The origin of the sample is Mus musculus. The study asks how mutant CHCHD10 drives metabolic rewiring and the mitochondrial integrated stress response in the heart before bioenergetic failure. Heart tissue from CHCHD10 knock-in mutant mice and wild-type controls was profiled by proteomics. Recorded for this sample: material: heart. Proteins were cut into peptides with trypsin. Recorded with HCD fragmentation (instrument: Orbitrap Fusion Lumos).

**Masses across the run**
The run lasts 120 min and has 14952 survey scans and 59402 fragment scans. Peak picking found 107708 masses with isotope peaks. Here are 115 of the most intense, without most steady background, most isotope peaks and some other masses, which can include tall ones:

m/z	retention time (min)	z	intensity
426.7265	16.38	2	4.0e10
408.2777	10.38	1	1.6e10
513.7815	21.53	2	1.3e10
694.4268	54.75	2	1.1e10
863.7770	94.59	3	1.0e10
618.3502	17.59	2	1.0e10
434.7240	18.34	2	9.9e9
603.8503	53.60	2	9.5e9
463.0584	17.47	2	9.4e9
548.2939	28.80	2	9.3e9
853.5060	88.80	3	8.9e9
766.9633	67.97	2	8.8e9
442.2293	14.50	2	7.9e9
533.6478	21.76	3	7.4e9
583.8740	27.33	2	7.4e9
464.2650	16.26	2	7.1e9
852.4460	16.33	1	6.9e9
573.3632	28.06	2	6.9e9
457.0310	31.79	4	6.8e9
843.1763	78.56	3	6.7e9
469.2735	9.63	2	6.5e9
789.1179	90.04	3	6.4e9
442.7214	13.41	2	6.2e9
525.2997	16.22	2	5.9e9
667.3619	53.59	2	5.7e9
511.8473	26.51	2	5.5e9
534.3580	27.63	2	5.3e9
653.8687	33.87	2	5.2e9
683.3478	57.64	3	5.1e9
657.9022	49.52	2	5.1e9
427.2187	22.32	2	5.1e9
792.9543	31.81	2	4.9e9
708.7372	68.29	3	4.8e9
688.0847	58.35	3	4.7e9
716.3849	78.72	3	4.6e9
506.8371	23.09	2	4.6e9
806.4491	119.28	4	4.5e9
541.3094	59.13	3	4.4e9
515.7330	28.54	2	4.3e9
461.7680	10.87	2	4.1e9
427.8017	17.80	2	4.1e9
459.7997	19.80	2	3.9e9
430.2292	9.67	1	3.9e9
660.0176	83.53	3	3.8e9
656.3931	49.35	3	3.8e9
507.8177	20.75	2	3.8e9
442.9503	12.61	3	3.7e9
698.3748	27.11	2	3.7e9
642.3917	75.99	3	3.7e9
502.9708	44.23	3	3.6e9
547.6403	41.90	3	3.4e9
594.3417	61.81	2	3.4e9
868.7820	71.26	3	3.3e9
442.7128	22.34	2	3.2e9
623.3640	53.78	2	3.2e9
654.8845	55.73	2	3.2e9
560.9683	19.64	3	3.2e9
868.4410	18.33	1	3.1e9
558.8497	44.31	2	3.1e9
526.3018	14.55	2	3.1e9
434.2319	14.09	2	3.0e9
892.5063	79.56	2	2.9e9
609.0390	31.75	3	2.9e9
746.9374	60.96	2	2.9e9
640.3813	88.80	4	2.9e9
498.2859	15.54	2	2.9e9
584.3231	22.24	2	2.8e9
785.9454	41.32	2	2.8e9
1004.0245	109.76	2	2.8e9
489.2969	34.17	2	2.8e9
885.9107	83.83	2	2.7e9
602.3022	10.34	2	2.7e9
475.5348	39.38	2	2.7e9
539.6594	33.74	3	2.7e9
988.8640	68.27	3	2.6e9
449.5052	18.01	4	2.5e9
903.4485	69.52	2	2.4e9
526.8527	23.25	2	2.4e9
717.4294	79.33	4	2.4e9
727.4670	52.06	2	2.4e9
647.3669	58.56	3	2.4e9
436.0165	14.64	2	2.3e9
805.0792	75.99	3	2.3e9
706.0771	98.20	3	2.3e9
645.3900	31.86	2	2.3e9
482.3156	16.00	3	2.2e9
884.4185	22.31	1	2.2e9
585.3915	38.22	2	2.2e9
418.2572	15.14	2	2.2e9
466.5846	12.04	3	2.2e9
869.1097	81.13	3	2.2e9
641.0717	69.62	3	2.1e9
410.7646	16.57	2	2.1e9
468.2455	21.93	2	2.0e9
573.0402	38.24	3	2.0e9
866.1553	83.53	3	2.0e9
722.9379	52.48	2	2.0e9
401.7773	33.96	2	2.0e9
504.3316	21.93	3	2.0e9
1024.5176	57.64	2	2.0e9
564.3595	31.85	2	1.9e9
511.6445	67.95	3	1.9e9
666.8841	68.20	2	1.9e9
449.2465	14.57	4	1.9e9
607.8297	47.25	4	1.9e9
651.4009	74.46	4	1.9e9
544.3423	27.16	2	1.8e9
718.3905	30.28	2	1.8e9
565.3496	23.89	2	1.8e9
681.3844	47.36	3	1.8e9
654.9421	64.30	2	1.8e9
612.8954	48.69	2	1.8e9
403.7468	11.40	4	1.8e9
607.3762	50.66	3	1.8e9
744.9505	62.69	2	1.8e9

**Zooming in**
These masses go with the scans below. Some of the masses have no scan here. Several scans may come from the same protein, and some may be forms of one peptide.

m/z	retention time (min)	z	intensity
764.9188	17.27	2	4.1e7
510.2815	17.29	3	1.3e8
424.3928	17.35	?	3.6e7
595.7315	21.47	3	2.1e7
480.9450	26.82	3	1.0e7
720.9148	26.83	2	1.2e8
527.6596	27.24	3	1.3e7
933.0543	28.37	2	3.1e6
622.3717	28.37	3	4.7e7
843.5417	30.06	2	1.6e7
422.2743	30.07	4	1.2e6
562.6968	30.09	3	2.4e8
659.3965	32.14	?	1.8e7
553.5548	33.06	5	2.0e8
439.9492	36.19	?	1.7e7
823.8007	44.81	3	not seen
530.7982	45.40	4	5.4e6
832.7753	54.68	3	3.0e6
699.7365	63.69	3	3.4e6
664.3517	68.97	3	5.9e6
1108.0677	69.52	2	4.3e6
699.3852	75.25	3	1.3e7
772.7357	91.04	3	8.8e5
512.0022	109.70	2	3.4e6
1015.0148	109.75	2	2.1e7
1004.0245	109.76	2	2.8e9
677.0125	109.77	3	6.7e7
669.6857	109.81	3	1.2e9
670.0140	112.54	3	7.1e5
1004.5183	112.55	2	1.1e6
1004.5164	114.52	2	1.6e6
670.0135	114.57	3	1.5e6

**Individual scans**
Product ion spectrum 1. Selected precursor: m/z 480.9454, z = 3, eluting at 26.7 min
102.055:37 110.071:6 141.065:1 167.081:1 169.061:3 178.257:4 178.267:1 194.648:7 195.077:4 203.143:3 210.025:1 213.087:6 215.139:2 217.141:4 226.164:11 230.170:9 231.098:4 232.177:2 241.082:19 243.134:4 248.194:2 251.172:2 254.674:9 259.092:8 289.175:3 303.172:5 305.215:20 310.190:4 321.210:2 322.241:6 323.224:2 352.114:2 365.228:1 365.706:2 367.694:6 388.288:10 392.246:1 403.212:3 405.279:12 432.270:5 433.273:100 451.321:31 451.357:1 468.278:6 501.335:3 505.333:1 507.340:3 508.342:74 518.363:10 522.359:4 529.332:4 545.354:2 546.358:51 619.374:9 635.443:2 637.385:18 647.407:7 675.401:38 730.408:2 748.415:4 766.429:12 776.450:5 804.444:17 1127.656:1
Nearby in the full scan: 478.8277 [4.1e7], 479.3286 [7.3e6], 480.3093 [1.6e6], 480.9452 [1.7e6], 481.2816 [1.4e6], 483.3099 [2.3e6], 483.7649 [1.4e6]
Peptide: (tmtpro)-QLEEEGK(tmtpro)
Match confidence: 99%
Other possibilities: none close
Source protein: Myosin-6 (Myh6, Q02566)
Fragment assignments: 102.06: Imm-E | 215.14: internal-LE-CO | 226.16: y1++ | 231.10: internal-EE-CO | 241.08: internal-EE-H2O | 243.13: internal-LE | 254.67: y2++ | 259.09: internal-EE | 305.22: intact tag | 310.19: y3-H2O++ | 405.28: a1 | 433.27: b1 | 451.32: y1 | 508.34: y2 | 518.36: a2 | 529.33: b2-NH3 | 546.36: b2 | 619.37: y3-H2O | 637.39: y3 | 647.41: a3 | 675.40: b3 | 748.42: y4-H2O | 766.43: y4 | 776.45: a4 | 804.44: b4

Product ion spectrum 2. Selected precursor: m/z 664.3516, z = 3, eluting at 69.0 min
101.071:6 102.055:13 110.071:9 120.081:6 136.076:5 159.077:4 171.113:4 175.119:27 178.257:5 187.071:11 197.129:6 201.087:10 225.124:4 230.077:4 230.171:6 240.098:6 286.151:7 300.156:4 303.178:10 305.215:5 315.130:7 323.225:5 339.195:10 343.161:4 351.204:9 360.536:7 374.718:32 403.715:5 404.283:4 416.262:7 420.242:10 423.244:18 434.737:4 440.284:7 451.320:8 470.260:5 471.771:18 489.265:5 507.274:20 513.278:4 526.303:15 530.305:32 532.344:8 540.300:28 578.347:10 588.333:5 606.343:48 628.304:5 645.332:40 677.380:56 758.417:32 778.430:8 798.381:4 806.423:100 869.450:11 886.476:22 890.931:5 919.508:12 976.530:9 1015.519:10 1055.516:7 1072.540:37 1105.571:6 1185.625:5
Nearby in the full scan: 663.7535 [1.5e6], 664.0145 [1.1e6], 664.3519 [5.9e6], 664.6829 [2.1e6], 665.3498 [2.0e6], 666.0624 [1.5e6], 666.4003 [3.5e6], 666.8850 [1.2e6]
Peptide: (tmtpro)-DSVAELGEQIDNLQR
Match confidence: 99%
Other possibilities: none close
Source protein: Myosin-6 (Myh6, Q02566) (or a close relative)
Fragment assignments: 101.07: Imm-Q | 102.06: Imm-E | 159.08: internal-GE-CO | 171.11: internal-VA | 175.12: y1 | 187.07: internal-GE | 201.09: internal-AE | 230.08: internal-DN | 286.15: y2-NH3 | 300.16: internal-VAE | 303.18: y2 | 305.22: intact tag | 315.13: internal-GEQ | 343.16: internal-IDN | 416.26: y3 | 420.24: b1 | 434.74: y7-H2O++ | 489.27: b2-H2O | 507.27: b2 | 513.28: y4-NH3 | 530.31: y4 | 578.35: a3 | 588.33: b3-H2O | 606.34: b3 | 628.30: y5-NH3 | 645.33: y5 | 677.38: b4 | 758.42: y6 | 778.43: a5 | 806.42: b5 | 869.45: y7-NH3 | 886.48: y7 | 919.51: b6 | 976.53: b7 | 1015.52: y8 | 1055.52: y9-NH3 | 1072.54: y9 | 1105.57: b8 | 1185.63: y10

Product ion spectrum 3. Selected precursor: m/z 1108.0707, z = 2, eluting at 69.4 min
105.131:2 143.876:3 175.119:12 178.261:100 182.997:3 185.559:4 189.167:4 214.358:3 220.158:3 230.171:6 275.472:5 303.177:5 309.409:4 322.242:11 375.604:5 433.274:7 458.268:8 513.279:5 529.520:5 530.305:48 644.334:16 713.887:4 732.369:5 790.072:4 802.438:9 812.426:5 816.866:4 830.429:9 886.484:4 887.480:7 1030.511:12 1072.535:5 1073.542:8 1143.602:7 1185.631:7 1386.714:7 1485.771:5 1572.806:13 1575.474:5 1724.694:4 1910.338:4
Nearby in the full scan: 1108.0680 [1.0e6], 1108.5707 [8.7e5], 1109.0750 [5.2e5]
Compared with scan 2, this peptide measures about 224.09 Da heavier. Shared peaks include scan 2's y1, y2, y4, y7, y9 and y10. Shifted by that mass: scan 2's b1 to 644.33 (b3 here), b3 to 830.43 (b5 here), b5 to 1030.51 (b7 here), b6 to 1143.60 (b8 here).
Peptide: (tmtpro)-H(ox)ADSVAELGEQIDNLQR
Match confidence: 90%
Other possibilities: none close
Source protein: Myosin-6 (Myh6, Q02566) (or a close relative)
Fragment assignments: 175.12: y1 | 303.18: y2 | 458.27: b1 | 513.28: y4-NH3 | 530.31: y4 | 644.33: b3 | 802.44: a5 | 812.43: b5-H2O | 830.43: b5 | 886.48: y7 | 1030.51: b7 | 1072.54: y9 | 1143.60: b8 | 1185.63: y10

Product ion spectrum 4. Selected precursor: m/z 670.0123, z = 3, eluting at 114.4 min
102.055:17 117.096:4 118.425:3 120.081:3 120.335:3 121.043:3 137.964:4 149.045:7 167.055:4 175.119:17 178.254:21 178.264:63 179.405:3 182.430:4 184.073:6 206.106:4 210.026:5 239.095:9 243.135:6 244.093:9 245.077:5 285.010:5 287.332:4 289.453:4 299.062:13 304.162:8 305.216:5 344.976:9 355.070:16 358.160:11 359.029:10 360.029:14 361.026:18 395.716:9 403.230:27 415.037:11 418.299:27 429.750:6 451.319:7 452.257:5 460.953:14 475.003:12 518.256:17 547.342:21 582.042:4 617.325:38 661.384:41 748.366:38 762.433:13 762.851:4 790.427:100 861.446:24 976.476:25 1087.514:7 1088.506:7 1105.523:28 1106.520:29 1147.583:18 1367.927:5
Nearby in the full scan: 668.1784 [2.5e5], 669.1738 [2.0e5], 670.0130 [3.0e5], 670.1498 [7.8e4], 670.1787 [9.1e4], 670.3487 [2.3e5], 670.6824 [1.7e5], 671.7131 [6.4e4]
Peptide: (tmtpro)-LQ(deam)NEIEDLMVDVER
Match confidence: 90%
Other possibilities: (tmtpro)-LQN(deam)EIEDLMVDVER (confidence 5%)
Source protein: Myosin-6 (Myh6, Q02566) (or a close relative)
Fragment assignments (first sequence): 102.06: Imm-E | 175.12: y1 | 243.14: internal-EI | 244.09: internal-Q(deam)N | 245.08: internal-ED | 304.16: y2 | 305.22: intact tag | 358.16: internal-IED | 403.23: y3 | 418.30: b1 | 518.26: y4 | 547.34: b2 | 617.33: y5 | 661.38: b3 | 748.37: y6 | 762.43: a4 | 790.43: b4 | 861.45: y7 | 976.48: y8 | 1087.51: y9-H2O | 1105.52: y9 | 1106.52: y9 13C | 1147.58: b7

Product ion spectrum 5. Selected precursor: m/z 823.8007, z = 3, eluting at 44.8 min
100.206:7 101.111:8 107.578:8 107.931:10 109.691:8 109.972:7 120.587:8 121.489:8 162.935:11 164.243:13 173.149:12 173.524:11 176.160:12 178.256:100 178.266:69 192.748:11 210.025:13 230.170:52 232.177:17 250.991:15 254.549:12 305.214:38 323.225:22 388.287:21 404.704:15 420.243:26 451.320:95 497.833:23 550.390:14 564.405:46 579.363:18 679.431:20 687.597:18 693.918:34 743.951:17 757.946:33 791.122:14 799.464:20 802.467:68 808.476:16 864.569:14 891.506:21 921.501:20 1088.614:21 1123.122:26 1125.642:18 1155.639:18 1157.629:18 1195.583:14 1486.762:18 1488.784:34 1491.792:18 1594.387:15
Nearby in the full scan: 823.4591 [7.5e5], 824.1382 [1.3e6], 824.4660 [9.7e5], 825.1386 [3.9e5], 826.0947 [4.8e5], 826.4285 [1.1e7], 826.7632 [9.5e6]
Peptide: (tmtpro)-GK(tmtpro)LSYTQQM(ox)EDLK(tmtpro)
Match confidence: 99%
Other possibilities: none close
Source protein: Myosin-6 (Myh6, Q02566)
Fragment assignments: 305.21: intact tag | 451.32: y1 | 497.83: b4++ | 564.41: y2 | 579.36: b5++ | 679.43: y3 | 693.92: b7++ | 757.95: b8++ | 802.47: precursor-CH4SO+++ | 808.48: y4 | 891.51: y5-CH4SO

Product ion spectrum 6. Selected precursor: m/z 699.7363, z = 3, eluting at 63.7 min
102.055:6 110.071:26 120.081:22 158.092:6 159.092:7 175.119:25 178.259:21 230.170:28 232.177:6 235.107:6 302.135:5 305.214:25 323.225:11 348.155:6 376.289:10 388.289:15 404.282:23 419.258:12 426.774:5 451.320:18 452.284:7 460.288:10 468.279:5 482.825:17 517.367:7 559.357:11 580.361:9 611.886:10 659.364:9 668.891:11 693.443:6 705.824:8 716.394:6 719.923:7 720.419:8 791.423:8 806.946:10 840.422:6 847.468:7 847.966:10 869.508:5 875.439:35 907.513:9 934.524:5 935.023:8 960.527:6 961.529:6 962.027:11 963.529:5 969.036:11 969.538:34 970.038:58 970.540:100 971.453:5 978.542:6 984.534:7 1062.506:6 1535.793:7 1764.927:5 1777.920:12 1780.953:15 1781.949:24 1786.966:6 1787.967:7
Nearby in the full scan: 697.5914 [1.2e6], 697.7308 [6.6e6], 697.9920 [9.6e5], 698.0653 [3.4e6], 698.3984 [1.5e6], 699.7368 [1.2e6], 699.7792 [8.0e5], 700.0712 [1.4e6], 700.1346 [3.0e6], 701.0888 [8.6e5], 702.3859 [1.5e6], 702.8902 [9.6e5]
Peptide: (tmtpro)-VLSK(tmtpro)AN(deam)SEVAQWR
Match confidence: 55%
Other possibilities: something unlisted (confidence 45%)
Source protein: Myosin-6 (Myh6, Q02566) (or a close relative), if the peptide is right
Fragment assignments: 102.06: Imm-E | 158.09: y1-NH3 | 159.09: Imm-W | 175.12: y1 | 305.21: intact tag | 376.29: a1 | 404.28: b1 | 517.37: b2 | 611.89: b6++ | 659.36: y5 | 719.92: b8++ | 720.42: b8++ 13C | 847.47: y12++ | 847.97: y12++ 13C | 875.44: y7

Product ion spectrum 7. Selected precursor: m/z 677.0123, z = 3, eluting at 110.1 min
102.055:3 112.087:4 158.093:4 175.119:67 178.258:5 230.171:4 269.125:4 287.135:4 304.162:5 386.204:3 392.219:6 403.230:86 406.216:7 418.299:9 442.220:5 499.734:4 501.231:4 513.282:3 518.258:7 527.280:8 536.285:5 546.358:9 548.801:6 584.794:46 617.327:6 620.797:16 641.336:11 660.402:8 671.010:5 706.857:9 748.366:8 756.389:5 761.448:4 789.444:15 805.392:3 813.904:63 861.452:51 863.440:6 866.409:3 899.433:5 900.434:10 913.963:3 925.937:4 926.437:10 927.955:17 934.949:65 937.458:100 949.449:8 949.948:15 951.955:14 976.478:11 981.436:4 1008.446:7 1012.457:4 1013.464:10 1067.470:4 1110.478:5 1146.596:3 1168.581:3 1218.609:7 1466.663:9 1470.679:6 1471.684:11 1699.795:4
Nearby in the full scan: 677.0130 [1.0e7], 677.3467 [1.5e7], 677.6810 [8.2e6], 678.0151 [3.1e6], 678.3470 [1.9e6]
Against scan 4, the neutral mass is about 21.00 Da heavier. Recurring here: that scan's y1, y2, y3, y4, y5, y6, y7 and y8. Shifted by that mass: that scan's b7 to 1168.58.
Peptide: (tmtpro)-LQNEIEDLMVDVER with a sodium ion in place of a proton (+21.982 Da); the site is not settled
Match confidence: 90%
Other possibilities: none close
Source protein: Myosin-6 (Myh6, Q02566) (or a close relative)
Fragment assignments: 102.06: Imm-E | 112.09: Imm-R-NH3 | 158.09: y1-NH3 | 175.12: y1 | 287.14: y2-NH3 | 304.16: y2 | 386.20: y3-NH3 | 403.23: y3 | 418.30: b1 | 501.23: y4-NH3 | 518.26: y4 | 546.36: b2 | 617.33: y5 | 620.80: y10++ | 660.40: b3 | 671.01: precursor-H2O+++ | 748.37: y6 | 761.45: a4 | 789.44: b4 | 861.45: y7 | 976.48: y8 | 1110.48: y9-NH3 | 1168.58: b7

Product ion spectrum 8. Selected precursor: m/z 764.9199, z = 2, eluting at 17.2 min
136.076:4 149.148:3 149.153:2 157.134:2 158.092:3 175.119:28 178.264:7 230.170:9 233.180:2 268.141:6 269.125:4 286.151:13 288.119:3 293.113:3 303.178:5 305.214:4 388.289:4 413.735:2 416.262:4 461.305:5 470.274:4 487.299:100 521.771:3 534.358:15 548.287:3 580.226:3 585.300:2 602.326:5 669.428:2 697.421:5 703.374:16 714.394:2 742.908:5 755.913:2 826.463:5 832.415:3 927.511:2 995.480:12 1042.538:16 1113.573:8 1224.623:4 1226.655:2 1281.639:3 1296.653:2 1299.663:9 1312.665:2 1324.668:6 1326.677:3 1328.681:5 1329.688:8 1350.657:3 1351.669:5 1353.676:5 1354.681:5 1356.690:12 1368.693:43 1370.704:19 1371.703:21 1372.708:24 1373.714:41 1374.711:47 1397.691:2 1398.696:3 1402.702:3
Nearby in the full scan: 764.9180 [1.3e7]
Peptide: TK(tmtpro)YETDAIQR
Match confidence: 99%
Other possibilities: none close
Source protein: Myosin-6 (Myh6, Q02566) (or a close relative)
Fragment assignments: 136.08: Imm-Y | 158.09: y1-NH3 | 175.12: y1 | 286.15: y2-NH3 | 288.12: internal-TDA | 293.11: internal-YE | 303.18: y2 | 305.21: intact tag | 416.26: y3 | 470.27: y4-NH3 | 487.30: y4 | 521.77: b6++ | 534.36: b2 | 548.29: b7-H2O++ | 585.30: y5-NH3 | 602.33: y5 | 669.43: a3 | 697.42: b3 | 703.37: y6 | 714.39: y9++ | 755.91: precursor-H2O++ | 826.46: b4 | 832.42: y7 | 927.51: b5 | 995.48: y8 | 1042.54: b6 | 1113.57: b7 | 1226.66: b8

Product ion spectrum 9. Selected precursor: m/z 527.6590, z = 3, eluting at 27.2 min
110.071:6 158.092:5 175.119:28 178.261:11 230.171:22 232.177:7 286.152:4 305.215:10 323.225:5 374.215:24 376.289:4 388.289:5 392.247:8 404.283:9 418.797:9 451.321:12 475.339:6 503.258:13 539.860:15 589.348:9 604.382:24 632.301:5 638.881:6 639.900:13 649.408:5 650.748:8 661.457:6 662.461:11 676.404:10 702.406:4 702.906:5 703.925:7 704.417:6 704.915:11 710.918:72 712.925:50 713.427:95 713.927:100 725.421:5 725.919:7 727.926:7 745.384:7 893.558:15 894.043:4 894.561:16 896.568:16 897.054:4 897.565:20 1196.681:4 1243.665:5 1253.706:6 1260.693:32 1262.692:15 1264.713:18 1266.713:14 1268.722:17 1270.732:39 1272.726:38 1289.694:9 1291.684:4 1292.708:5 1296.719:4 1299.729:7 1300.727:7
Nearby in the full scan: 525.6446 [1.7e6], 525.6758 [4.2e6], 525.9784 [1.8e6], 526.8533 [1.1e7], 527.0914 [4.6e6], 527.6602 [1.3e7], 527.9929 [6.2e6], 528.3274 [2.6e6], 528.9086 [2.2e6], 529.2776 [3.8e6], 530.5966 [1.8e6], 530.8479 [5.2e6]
Peptide: (tmtpro)-VK(tmtpro)LEEAQR
Match confidence: 99%
Other possibilities: none close
Source protein: Myosin-6 (Myh6, Q02566)
Fragment assignments: 158.09: y1-NH3 | 175.12: y1 | 286.15: y2-NH3 | 305.22: intact tag | 374.22: y3 | 376.29: a1 | 404.28: b1 | 418.80: b2++ | 475.34: b3++ | 503.26: y4 | 539.86: b4++ | 589.35: y7++ | 604.38: b5++ | 632.30: y5 | 639.90: b6++ | 703.93: b7++ | 745.38: y6

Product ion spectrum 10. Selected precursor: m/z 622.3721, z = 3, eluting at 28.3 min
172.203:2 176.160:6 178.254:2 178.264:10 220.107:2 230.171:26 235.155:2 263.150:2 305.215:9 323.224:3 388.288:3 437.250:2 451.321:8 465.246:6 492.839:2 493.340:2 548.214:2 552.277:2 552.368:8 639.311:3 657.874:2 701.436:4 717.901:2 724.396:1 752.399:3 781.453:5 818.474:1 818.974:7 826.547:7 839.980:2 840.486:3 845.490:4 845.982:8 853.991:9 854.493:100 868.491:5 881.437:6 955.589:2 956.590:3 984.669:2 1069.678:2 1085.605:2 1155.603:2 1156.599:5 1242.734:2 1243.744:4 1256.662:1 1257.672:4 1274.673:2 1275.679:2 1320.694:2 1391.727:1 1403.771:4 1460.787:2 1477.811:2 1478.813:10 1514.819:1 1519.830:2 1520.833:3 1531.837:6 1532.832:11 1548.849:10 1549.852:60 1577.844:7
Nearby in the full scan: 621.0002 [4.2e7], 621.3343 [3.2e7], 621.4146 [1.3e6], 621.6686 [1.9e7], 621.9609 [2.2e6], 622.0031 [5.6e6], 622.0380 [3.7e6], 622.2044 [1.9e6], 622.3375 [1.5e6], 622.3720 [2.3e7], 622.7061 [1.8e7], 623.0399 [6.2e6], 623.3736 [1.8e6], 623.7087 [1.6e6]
Peptide: (tmtpro)-C(cam)SSLEK(tmtpro)TK(tmtpro)
Match confidence: 90%
Other possibilities: none close
Source protein: Myosin-6 (Myh6, Q02566) (or a close relative)
Fragment assignments: 305.22: intact tag | 437.25: a1 | 451.32: y1 | 465.25: b1 | 492.84: y3++ | 552.28: b2 | 552.37: y2 | 639.31: b3 | 724.40: a4 | 752.40: b4 | 881.44: b5 | 984.67: y3

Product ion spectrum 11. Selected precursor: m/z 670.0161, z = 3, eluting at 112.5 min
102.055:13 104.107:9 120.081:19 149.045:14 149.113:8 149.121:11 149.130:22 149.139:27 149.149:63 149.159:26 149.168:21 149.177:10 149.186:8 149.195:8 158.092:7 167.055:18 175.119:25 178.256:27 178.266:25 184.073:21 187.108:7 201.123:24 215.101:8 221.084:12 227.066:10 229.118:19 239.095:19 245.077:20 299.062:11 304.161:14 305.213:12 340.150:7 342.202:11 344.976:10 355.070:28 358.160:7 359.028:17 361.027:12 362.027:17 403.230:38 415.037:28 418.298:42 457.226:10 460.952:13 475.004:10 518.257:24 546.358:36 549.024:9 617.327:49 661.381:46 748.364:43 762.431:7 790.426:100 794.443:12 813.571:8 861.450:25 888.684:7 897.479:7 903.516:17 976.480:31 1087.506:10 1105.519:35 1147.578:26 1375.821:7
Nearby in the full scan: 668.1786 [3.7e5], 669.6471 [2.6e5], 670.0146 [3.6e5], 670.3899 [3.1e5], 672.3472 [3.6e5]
The same precursor as scan 4, but 2 min earlier. A modification may sit on another residue here, which would move the fragments between the two sites. Shared peaks include that scan's y2, y3, y4, y5, y6, y7, y8 and y9.
Peptide: (tmtpro)-LQN(deam)EIEDLMVDVER
Match confidence: 99%
Other possibilities: none close
Source protein: Myosin-6 (Myh6, Q02566) (or a close relative)
Fragment assignments: 102.06: Imm-E | 158.09: y1-NH3 | 175.12: y1 | 187.11: internal-VD-CO | 201.12: internal-DL-CO | 215.10: internal-VD | 227.07: internal-N(deam)E-H2O | 229.12: internal-DL | 245.08: internal-N(deam)E | 304.16: y2 | 305.21: intact tag | 340.15: internal-N(deam)EI-H2O | 358.16: internal-N(deam)EI | 403.23: y3 | 418.30: b1 | 518.26: y4 | 546.36: b2 | 617.33: y5 | 661.38: b3 | 748.36: y6 | 762.43: a4 | 790.43: b4 | 861.45: y7 | 903.52: b5 | 976.48: y8 | 1087.51: y9-H2O | 1105.52: y9 | 1147.58: b7

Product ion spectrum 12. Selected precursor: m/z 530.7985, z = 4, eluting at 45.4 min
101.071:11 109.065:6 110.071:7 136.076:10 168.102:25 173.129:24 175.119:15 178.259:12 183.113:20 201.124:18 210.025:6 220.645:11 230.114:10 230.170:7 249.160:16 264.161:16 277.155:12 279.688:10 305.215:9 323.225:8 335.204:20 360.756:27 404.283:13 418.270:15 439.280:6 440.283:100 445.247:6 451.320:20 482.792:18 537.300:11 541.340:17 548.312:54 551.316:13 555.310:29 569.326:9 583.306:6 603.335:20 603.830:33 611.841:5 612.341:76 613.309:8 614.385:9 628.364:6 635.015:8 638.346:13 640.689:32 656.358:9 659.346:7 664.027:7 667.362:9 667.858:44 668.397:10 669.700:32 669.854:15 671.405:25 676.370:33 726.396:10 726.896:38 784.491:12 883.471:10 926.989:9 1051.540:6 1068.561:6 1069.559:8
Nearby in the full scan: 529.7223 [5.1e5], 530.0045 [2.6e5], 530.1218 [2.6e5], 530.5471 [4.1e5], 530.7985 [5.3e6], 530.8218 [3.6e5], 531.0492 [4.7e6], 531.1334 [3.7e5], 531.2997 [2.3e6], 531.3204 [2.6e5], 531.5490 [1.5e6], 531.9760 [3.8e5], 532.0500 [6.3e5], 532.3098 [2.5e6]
Peptide: (tmtpro)-LSYTQQMEDLK(tmtpro)R
Match confidence: 99%
Other possibilities: none close
Source protein: Myosin-6 (Myh6, Q02566)
Fragment assignments: 101.07: Imm-Q | 136.08: Imm-Y | 175.12: y1 | 305.22: intact tag | 360.76: y3++ | 418.27: y4++ | 482.79: y5++ | 548.31: y6++ | 603.34: y7-H2O++ | 603.83: y7-NH3++ | 612.34: y7++ | 667.36: y8-H2O++ | 667.86: y8-NH3++ | 668.40: b3 | 676.37: y8++ | 726.90: y9++

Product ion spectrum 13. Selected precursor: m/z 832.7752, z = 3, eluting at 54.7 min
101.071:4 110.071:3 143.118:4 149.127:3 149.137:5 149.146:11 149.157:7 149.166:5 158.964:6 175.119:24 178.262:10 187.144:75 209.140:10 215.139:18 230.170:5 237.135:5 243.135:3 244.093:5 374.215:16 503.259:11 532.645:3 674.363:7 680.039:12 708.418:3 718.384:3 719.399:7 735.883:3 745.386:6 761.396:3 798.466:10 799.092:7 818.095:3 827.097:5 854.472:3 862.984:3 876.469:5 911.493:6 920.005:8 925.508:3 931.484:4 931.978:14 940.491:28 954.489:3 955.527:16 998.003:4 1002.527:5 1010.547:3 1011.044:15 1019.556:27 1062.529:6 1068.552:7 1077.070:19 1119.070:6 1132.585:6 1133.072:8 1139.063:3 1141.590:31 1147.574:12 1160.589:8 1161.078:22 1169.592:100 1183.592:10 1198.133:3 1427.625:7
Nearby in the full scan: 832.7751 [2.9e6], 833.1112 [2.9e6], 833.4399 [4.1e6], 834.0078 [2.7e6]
Against scan 9, the neutral mass is about 915.35 Da heavier. Shared peaks include that scan's y1, y3, y4 and y6. Moved by the same mass, divided by the ion's charge: scan 9's b2++ to 876.47 (b12++ here).
Peptide: TLEDQANEYRVK(tmtpro)LEEAQR
Match confidence: 99%
Other possibilities: none close
Source protein: Myosin-6 (Myh6, Q02566)
Fragment assignments: 101.07: Imm-Q | 175.12: y1 | 187.14: a2 | 215.14: b2 | 243.14: internal-LE | 244.09: internal-DQ | 374.22: y3 | 503.26: y4 | 708.42: y9-NH3++ | 718.38: y15+++ | 745.39: y6 | 761.40: y16+++ | 798.47: y10++ | 799.09: y17+++ | 827.10: precursor-NH3+++ | 854.47: y11-NH3++ | 862.98: y11++ | 876.47: b12++ | 911.49: y12-NH3++ | 920.01: y12++ | 955.53: y13++ | 1010.55: y14-H2O++ | 1011.04: y14-NH3++ | 1019.56: y14++ | 1068.55: y15-NH3++ | 1077.07: y15++ | 1132.59: y16-H2O++ | 1133.07: y16-NH3++ | 1141.59: y16++ | 1198.13: y17++

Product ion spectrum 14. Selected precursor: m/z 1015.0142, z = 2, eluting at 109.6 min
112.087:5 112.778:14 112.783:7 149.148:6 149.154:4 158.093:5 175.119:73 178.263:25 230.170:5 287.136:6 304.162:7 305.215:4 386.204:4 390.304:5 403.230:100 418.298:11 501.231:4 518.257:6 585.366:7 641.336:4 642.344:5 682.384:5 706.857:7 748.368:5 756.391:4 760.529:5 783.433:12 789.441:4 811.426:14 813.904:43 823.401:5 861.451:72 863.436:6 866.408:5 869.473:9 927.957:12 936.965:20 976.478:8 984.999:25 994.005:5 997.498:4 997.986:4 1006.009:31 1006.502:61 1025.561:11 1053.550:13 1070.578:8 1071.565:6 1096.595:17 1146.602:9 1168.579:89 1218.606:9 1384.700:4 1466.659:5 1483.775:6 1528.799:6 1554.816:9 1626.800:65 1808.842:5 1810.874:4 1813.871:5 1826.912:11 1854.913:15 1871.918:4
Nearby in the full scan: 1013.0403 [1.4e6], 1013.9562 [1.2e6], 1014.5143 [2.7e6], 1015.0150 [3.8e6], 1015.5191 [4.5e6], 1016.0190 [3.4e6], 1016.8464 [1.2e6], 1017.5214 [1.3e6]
Same neutral mass as scan 7, at another charge and at about the same time. A modification may sit on another residue here, which would move the fragments between the two sites. Shared peaks include scan 7's b7, y1, y2, y3, y4, y6, y7 and y8.
Peptide: (tmtpro)-LQNEIEDLMVDVER + a sodium ion in place of a proton (+21.982 Da) (site open)
Match confidence: 90%
Other possibilities: none close
Source protein: Myosin-6 (Myh6, Q02566) (or a close relative)
Fragment assignments: 112.09: Imm-R-NH3 | 158.09: y1-NH3 | 175.12: y1 | 287.14: y2-NH3 | 304.16: y2 | 305.22: intact tag | 386.20: y3-NH3 | 390.30: a1 | 403.23: y3 | 418.30: b1 | 501.23: y4-NH3 | 518.26: y4 | 748.37: y6 | 783.43: a4 | 811.43: b4 | 861.45: y7 | 976.48: y8 | 1006.01: precursor-H2O++ | 1006.50: precursor-NH3++ | 1025.56: a6 | 1053.55: b6 | 1168.58: b7 | 1218.61: y10 | 1466.66: y12-NH3 | 1626.80: b11 | 1826.91: a13 | 1854.91: b13

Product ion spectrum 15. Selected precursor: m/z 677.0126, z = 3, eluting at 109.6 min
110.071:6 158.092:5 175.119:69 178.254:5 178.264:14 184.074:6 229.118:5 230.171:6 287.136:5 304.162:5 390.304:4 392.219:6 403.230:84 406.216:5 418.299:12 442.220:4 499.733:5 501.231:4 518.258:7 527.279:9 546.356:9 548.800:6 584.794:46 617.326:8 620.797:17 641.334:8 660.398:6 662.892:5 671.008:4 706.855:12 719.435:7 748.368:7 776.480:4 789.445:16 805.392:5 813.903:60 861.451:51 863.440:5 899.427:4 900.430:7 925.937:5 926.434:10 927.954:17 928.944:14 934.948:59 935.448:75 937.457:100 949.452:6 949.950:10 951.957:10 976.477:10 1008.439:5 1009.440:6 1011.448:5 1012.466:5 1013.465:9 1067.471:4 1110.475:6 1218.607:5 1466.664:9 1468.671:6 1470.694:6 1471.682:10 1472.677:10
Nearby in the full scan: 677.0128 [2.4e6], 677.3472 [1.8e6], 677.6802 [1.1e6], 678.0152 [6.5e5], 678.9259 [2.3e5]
Same precursor as scan 7. Recurring here: that scan's y2, y3, y4, y5, y6, y7, y8 and y10++.
Peptide: (tmtpro)-LQNEIEDLMVDVER and a sodium ion in place of a proton (+21.982 Da), position not fixed by the fragments
Match confidence: 90%
Other possibilities: none close
Source protein: Myosin-6 (Myh6, Q02566) (or a close relative)
Fragment assignments: 158.09: y1-NH3 | 175.12: y1 | 287.14: y2-NH3 | 304.16: y2 | 390.30: a1 | 403.23: y3 | 418.30: b1 | 501.23: y4-NH3 | 518.26: y4 | 546.36: b2 | 617.33: y5 | 620.80: y10++ | 660.40: b3 | 671.01: precursor-H2O+++ | 748.37: y6 | 789.45: b4 | 861.45: y7 | 976.48: y8 | 1110.48: y9-NH3

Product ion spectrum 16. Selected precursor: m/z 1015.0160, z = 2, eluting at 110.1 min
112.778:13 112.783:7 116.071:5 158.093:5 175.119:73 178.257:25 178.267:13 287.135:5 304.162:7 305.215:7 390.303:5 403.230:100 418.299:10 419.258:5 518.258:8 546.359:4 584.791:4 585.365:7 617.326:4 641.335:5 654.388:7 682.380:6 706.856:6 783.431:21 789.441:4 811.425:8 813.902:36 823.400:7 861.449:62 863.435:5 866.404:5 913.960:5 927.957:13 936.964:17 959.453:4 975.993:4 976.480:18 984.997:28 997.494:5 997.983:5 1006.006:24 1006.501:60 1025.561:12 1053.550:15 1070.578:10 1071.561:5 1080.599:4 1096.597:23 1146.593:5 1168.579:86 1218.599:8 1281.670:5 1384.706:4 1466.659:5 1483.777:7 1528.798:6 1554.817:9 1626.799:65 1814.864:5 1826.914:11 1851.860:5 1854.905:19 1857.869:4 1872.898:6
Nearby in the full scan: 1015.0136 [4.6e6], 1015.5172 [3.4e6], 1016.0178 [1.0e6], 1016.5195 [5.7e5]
The same neutral mass as scan 15, in a different charge state. A modification may sit on another residue here, which would move the fragments between the two sites. The peaks in common include that scan's b2, y1, y2, y3, y4, y5, y7 and y8.
Peptide: (tmtpro)-LQNEIEDLMVDVER + a sodium ion in place of a proton (+21.982 Da) (site open)
Match confidence: 90%
Other possibilities: none close
Source protein: Myosin-6 (Myh6, Q02566) (or a close relative)
Fragment assignments: 158.09: y1-NH3 | 175.12: y1 | 287.14: y2-NH3 | 304.16: y2 | 305.22: intact tag | 390.30: a1 | 403.23: y3 | 418.30: b1 | 518.26: y4 | 546.36: b2 | 617.33: y5 | 783.43: a4 | 811.43: b4 | 861.45: y7 | 959.45: y8-NH3 | 976.48: y8 | 1006.01: precursor-H2O++ | 1006.50: precursor-NH3++ | 1025.56: a6 | 1053.55: b6 | 1168.58: b7 | 1218.60: y10 | 1281.67: b8 | 1466.66: y12-NH3 | 1626.80: b11 | 1826.91: a13 | 1854.91: b13

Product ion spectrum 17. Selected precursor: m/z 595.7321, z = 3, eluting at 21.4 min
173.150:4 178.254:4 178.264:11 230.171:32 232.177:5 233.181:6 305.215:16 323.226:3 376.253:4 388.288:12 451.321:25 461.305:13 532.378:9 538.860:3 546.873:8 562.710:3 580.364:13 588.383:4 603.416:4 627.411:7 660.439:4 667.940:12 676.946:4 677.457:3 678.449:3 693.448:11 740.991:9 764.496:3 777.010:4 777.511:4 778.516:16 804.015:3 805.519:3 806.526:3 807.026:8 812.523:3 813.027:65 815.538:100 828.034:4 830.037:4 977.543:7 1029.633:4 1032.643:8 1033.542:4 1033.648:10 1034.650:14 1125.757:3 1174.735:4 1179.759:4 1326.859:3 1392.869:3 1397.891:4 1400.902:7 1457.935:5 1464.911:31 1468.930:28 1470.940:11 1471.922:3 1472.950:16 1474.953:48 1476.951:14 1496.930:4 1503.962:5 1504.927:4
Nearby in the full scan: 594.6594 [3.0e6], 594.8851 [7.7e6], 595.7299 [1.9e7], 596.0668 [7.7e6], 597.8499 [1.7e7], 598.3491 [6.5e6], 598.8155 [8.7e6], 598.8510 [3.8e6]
Peptide: VK(tmtpro)QK(tmtpro)LEK(tmtpro)
Match confidence: 80%
Other possibilities: something unlisted (confidence 20%)
Source protein: Myosin-6 (Myh6, Q02566) (or a close relative), if the peptide is right
Fragment assignments: 305.22: intact tag | 451.32: y1 | 532.38: b2 | 546.87: b4++ | 562.71: y6+++ | 580.36: y2 | 603.42: b5++ | 627.41: y5++ | 660.44: b3 | 667.94: b6++ | 693.45: y3 | 1125.76: y4

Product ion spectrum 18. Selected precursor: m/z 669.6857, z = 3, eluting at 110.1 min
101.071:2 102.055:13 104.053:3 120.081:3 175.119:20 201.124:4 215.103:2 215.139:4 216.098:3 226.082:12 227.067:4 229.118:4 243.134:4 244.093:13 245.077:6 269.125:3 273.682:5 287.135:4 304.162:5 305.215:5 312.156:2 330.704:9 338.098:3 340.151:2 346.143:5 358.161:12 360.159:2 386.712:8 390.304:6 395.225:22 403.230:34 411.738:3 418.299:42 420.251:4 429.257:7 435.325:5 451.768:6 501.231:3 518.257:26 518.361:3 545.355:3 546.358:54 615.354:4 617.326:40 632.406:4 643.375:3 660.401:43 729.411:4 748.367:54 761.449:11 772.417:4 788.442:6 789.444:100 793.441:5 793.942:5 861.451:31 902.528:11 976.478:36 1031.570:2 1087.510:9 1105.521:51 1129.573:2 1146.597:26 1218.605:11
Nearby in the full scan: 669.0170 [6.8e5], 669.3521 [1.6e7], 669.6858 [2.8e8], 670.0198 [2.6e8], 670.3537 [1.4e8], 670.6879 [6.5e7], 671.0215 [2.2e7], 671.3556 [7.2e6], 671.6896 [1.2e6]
Compared with scan 4, this peptide measures about 0.98 Da lighter. Shared peaks include that scan's y2, y3, y4, y5, y6, y7, y8 and y9. Shifted by that mass: that scan's b2 to 546.36, b3 to 660.40, b4 to 789.44, b7 to 1146.60.
Peptide: (tmtpro)-LQNEIEDLMVDVER
Match confidence: 99%
Other possibilities: none close
Source protein: Myosin-6 (Myh6, Q02566) (or a close relative)
Fragment assignments: 101.07: Imm-Q | 102.06: Imm-E | 104.05: Imm-M | 175.12: y1 | 201.12: internal-DL-CO | 215.10: internal-VD | 215.14: internal-EI-CO | 216.10: internal-NE-CO | 226.08: internal-NE-H2O | 227.07: internal-ED-H2O | 229.12: internal-DL | 243.13: internal-EI | 244.09: internal-NE | 245.08: internal-ED | 287.14: y2-NH3 | 304.16: y2 | 305.22: intact tag | 340.15: internal-IED-H2O | 346.14: internal-MVD | 358.16: internal-IED | 360.16: internal-DLM | 390.30: a1 | 403.23: y3 | 418.30: b1 | 501.23: y4-NH3 | 518.26: y4 | 518.36: a2 | 546.36: b2 | 617.33: y5 | 632.41: a3 | 643.38: b3-NH3 | 660.40: b3 | 748.37: y6 | 761.45: a4 | 772.42: b4-NH3 | 789.44: b4 | 861.45: y7 | 902.53: b5 | 976.48: y8 | 1031.57: b6 | 1087.51: y9-H2O | 1105.52: y9 | 1129.57: b7-NH3 | 1146.60: b7 | 1218.61: y10

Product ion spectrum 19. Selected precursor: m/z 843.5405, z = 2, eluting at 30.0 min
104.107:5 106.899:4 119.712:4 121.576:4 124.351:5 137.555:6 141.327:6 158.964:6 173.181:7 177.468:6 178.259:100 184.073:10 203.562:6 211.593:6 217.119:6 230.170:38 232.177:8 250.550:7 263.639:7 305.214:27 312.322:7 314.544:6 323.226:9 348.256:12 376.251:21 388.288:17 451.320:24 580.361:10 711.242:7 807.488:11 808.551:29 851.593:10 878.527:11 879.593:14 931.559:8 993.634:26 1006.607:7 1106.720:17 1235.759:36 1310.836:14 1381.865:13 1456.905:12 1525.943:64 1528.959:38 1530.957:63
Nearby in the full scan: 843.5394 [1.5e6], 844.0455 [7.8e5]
Peptide: (tmtpro)-AK(tmtpro)ANLEK(tmtpro)
Match confidence: 99%
Other possibilities: none close
Source protein: Myosin-6 (Myh6, Q02566) (or a close relative)
Fragment assignments: 305.21: intact tag | 348.26: a1 | 376.25: b1 | 451.32: y1 | 580.36: y2 | 807.49: y4 | 808.55: b2 | 851.59: a3 | 878.53: y5 | 879.59: b3 | 993.63: b4 | 1106.72: b5 | 1235.76: b6 | 1310.84: y6

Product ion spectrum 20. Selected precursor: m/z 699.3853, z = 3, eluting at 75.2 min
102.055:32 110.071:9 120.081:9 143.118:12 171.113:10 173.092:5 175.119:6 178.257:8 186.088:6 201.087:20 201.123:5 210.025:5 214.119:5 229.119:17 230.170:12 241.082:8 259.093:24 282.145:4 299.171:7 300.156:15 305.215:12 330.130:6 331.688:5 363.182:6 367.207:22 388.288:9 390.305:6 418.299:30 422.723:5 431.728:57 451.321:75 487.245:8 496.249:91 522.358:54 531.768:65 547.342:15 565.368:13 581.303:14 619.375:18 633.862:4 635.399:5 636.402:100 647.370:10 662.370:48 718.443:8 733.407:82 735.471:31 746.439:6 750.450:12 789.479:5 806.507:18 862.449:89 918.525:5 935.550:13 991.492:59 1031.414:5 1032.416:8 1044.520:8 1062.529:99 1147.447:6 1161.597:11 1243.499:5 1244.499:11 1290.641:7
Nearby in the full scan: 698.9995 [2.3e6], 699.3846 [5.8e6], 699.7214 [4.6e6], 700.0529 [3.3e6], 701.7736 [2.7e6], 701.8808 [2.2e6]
Peptide: (tmtpro)-LQ(deam)DAEEAVEAVNAK(tmtpro)
Match confidence: 99%
Other possibilities: none close
Source protein: Myosin-6 (Myh6, Q02566) (or a close relative)
Fragment assignments: 102.06: Imm-E | 143.12: internal-AV-CO | 171.11: internal-AV | 173.09: internal-AE-CO | 186.09: internal-NA | 201.09: internal-AE | 201.12: internal-VE-CO | 214.12: internal-VN | 229.12: internal-VE | 241.08: internal-EE-H2O | 259.09: internal-EE | 282.15: internal-EAV-H2O | 300.16: internal-EAV | 305.22: intact tag | 330.13: internal-AEE | 390.31: a1 | 418.30: b1 | 451.32: y1 | 522.36: y2 | 547.34: b2 | 619.38: y3-NH3 | 636.40: y3 | 662.37: b3 | 718.44: y4-NH3 | 733.41: b4 | 735.47: y4 | 789.48: y5-NH3 | 806.51: y5 | 862.45: b5 | 918.53: y6-NH3 | 935.55: y6 | 991.49: b6 | 1044.52: b7-H2O | 1062.53: b7 | 1161.60: b8 | 1290.64: b9

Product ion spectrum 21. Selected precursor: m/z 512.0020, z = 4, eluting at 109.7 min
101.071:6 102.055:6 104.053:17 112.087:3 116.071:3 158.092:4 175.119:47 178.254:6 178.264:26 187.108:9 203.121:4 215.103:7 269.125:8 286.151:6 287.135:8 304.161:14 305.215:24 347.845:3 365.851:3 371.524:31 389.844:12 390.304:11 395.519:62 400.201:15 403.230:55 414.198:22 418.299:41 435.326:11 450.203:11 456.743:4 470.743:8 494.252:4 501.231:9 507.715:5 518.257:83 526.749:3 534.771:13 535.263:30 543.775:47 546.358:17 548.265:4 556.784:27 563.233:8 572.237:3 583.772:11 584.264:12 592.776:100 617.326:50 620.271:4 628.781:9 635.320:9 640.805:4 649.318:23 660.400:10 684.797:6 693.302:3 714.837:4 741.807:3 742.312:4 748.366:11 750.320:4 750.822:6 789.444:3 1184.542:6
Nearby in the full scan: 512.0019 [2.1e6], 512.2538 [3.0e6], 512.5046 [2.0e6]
Compared with scan 18, the neutral mass is about 37.94 Da heavier. Recurring here: scan 18's b3, b4, y1, y2, y3, y4, y5 and y6. Moved by the same mass: that scan's b7 to 1184.54.
Peptide: (tmtpro)-LQNEIEDLMVDVER plus a calcium ion in place of two protons (+37.947 Da), site not determined
Match confidence: 90%
Other possibilities: none close
Source protein: Myosin-6 (Myh6, Q02566) (or a close relative)
Fragment assignments: 101.07: Imm-Q | 102.06: Imm-E | 104.05: Imm-M | 112.09: Imm-R-NH3 | 158.09: y1-NH3 | 175.12: y1 | 187.11: internal-VD-CO | 215.10: internal-VD | 286.15: y2-H2O | 287.14: y2-NH3 | 304.16: y2 | 305.22: intact tag | 390.30: a1 | 403.23: y3 | 418.30: b1 | 501.23: y4-NH3 | 507.72: y8++ | 518.26: y4 | 546.36: b2 | 563.23: y9-H2O++ | 572.24: y9++ | 617.33: y5 | 620.27: y10-NH3++ | 628.78: y10++ | 660.40: b3 | 693.30: y11++ | 741.81: y12-NH3++ | 742.31: y12-NH3++ 13C | 748.37: y6 | 750.32: y12++ | 750.82: y12++ 13C | 789.44: b4 | 1184.54: b7

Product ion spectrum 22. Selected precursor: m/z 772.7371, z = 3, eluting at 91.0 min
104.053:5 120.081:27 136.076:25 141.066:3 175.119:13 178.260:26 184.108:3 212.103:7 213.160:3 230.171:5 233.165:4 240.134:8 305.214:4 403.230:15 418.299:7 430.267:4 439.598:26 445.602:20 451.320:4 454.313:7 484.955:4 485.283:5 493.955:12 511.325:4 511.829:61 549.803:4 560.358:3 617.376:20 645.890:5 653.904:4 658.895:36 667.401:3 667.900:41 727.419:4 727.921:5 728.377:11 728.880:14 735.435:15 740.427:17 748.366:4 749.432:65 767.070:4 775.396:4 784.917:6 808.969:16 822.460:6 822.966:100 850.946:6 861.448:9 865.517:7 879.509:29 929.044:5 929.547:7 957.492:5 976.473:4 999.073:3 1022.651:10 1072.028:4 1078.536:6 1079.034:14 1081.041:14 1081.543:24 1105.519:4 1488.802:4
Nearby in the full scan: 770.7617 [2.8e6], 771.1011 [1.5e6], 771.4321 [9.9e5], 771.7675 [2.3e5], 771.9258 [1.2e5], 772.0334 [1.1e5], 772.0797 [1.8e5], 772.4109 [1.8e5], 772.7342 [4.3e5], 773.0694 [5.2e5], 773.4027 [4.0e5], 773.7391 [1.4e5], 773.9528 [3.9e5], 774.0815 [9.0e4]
Peptide: (tmtpro)-H(ox)RLQNEIEDLMVDVER
Match confidence: 35%
Other possibilities: something unlisted (confidence 65%)
Source protein: Myosin-6 (Myh6, Q02566) (or a close relative), if the peptide is right
Fragment assignments: 104.05: Imm-M | 175.12: y1 | 305.21: intact tag | 403.23: y3 | 430.27: a1 | 485.28: b5++ | 549.80: b6++ | 728.38: b9++ | 728.88: b9++ 13C | 748.37: y6 | 767.07: precursor-NH3+++ | 784.92: b10++ | 861.45: y7 | 957.49: b13++ | 976.47: y8 | 1105.52: y9

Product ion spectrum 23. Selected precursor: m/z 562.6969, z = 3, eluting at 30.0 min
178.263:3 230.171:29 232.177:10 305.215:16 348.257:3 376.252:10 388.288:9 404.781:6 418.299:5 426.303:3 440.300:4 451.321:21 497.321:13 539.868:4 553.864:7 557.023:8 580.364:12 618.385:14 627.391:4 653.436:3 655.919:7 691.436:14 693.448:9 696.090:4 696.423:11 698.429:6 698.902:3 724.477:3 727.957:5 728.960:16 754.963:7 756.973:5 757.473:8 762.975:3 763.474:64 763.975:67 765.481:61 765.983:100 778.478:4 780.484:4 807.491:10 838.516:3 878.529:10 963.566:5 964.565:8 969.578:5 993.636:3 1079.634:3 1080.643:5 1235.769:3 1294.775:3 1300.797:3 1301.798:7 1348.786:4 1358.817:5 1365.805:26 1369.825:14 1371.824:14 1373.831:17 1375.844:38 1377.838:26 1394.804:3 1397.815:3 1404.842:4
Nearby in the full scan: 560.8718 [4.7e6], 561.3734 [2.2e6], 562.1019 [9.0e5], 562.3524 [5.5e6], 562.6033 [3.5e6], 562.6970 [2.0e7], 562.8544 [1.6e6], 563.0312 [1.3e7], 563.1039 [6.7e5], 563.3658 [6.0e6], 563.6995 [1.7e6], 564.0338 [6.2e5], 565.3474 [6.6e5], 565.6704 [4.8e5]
The same neutral mass as scan 19, at another charge and at about the same time. The peaks in common include scan 19's b1, b4, b6, y1, y2, y4 and y5.
Peptide: (tmtpro)-AK(tmtpro)ANLEK(tmtpro)
Match confidence: 99%
Other possibilities: none close
Source protein: Myosin-6 (Myh6, Q02566) (or a close relative)
Fragment assignments: 305.22: intact tag | 348.26: a1 | 376.25: b1 | 404.78: b2++ | 440.30: b3++ | 451.32: y1 | 497.32: b4++ | 553.86: b5++ | 557.02: precursor-NH3+++ | 580.36: y2 | 618.39: b6++ | 655.92: y6++ | 693.45: y3 | 807.49: y4 | 878.53: y5 | 993.64: b4 | 1235.77: b6

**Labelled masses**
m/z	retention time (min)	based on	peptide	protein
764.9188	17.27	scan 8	TK(tmtpro)YETDAIQR	Myh6 (or a close relative)
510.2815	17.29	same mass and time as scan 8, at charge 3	TK(tmtpro)YETDAIQR	Myh6 (or a close relative)
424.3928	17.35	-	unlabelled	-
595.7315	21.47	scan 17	VK(tmtpro)QK(tmtpro)LEK(tmtpro) (uncertain)	Myh6 (or a close relative), if the peptide is right
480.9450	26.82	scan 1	(tmtpro)-QLEEEGK(tmtpro)	Myh6
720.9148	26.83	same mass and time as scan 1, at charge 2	(tmtpro)-QLEEEGK(tmtpro)	Myh6
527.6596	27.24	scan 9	(tmtpro)-VK(tmtpro)LEEAQR	Myh6
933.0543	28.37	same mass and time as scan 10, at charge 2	(tmtpro)-C(cam)SSLEK(tmtpro)TK(tmtpro)	Myh6 (or a close relative)
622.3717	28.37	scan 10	(tmtpro)-C(cam)SSLEK(tmtpro)TK(tmtpro)	Myh6 (or a close relative)
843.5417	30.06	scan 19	(tmtpro)-AK(tmtpro)ANLEK(tmtpro)	Myh6 (or a close relative)
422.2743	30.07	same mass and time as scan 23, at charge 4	(tmtpro)-AK(tmtpro)ANLEK(tmtpro)	Myh6 (or a close relative)
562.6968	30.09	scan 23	(tmtpro)-AK(tmtpro)ANLEK(tmtpro)	Myh6 (or a close relative)
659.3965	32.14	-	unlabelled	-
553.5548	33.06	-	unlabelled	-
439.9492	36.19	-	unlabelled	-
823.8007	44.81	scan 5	(tmtpro)-GK(tmtpro)LSYTQQM(ox)EDLK(tmtpro)	Myh6
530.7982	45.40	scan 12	(tmtpro)-LSYTQQMEDLK(tmtpro)R	Myh6
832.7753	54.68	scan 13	TLEDQANEYRVK(tmtpro)LEEAQR	Myh6
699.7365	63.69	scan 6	(tmtpro)-VLSK(tmtpro)AN(deam)SEVAQWR (uncertain)	Myh6 (or a close relative), if the peptide is right
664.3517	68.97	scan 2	(tmtpro)-DSVAELGEQIDNLQR	Myh6 (or a close relative)
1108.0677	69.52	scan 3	(tmtpro)-H(ox)ADSVAELGEQIDNLQR	Myh6 (or a close relative)
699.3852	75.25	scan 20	(tmtpro)-LQ(deam)DAEEAVEAVNAK(tmtpro)	Myh6 (or a close relative)
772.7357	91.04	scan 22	(tmtpro)-H(ox)RLQNEIEDLMVDVER (only a guess)	Myh6 (or a close relative), if the peptide is right
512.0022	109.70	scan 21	(tmtpro)-LQNEIEDLMVDVER + a calcium ion in place of two protons (+37.947 Da) (site open)	Myh6 (or a close relative)
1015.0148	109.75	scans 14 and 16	(tmtpro)-LQNEIEDLMVDVER + a sodium ion in place of a proton (+21.982 Da) (site open)	Myh6 (or a close relative)
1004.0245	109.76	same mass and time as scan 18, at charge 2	(tmtpro)-LQNEIEDLMVDVER	Myh6 (or a close relative)
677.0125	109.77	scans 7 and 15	(tmtpro)-LQNEIEDLMVDVER plus a sodium ion in place of a proton (+21.982 Da), site not determined	Myh6 (or a close relative)
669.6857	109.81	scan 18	(tmtpro)-LQNEIEDLMVDVER	Myh6 (or a close relative)
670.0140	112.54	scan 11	(tmtpro)-LQN(deam)EIEDLMVDVER	Myh6 (or a close relative)
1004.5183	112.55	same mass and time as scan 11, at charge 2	(tmtpro)-LQN(deam)EIEDLMVDVER	Myh6 (or a close relative)
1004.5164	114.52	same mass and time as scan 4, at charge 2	(tmtpro)-LQ(deam)NEIEDLMVDVER (site uncertain)	Myh6 (or a close relative)
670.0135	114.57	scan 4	(tmtpro)-LQ(deam)NEIEDLMVDVER (site uncertain)	Myh6 (or a close relative)

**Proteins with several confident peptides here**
- Scans 1, 2, 3, 4, 5, 7, 8, 9, 10, 11, 12, 13, 14, 15, 16, 18, 19, 20, 21 and 23: 12 peptides of Myosin-6 (Myh6, Q02566). These scans cover residues 1198-1214, 1243-1249, 1253-1270, 1306-1326, 1375-1384, 1399-1420 and 1423-1436 of its 1938 residues. 7 of the peptides could also come from a close relative. Scans 6, 17 and 22 may belong here too.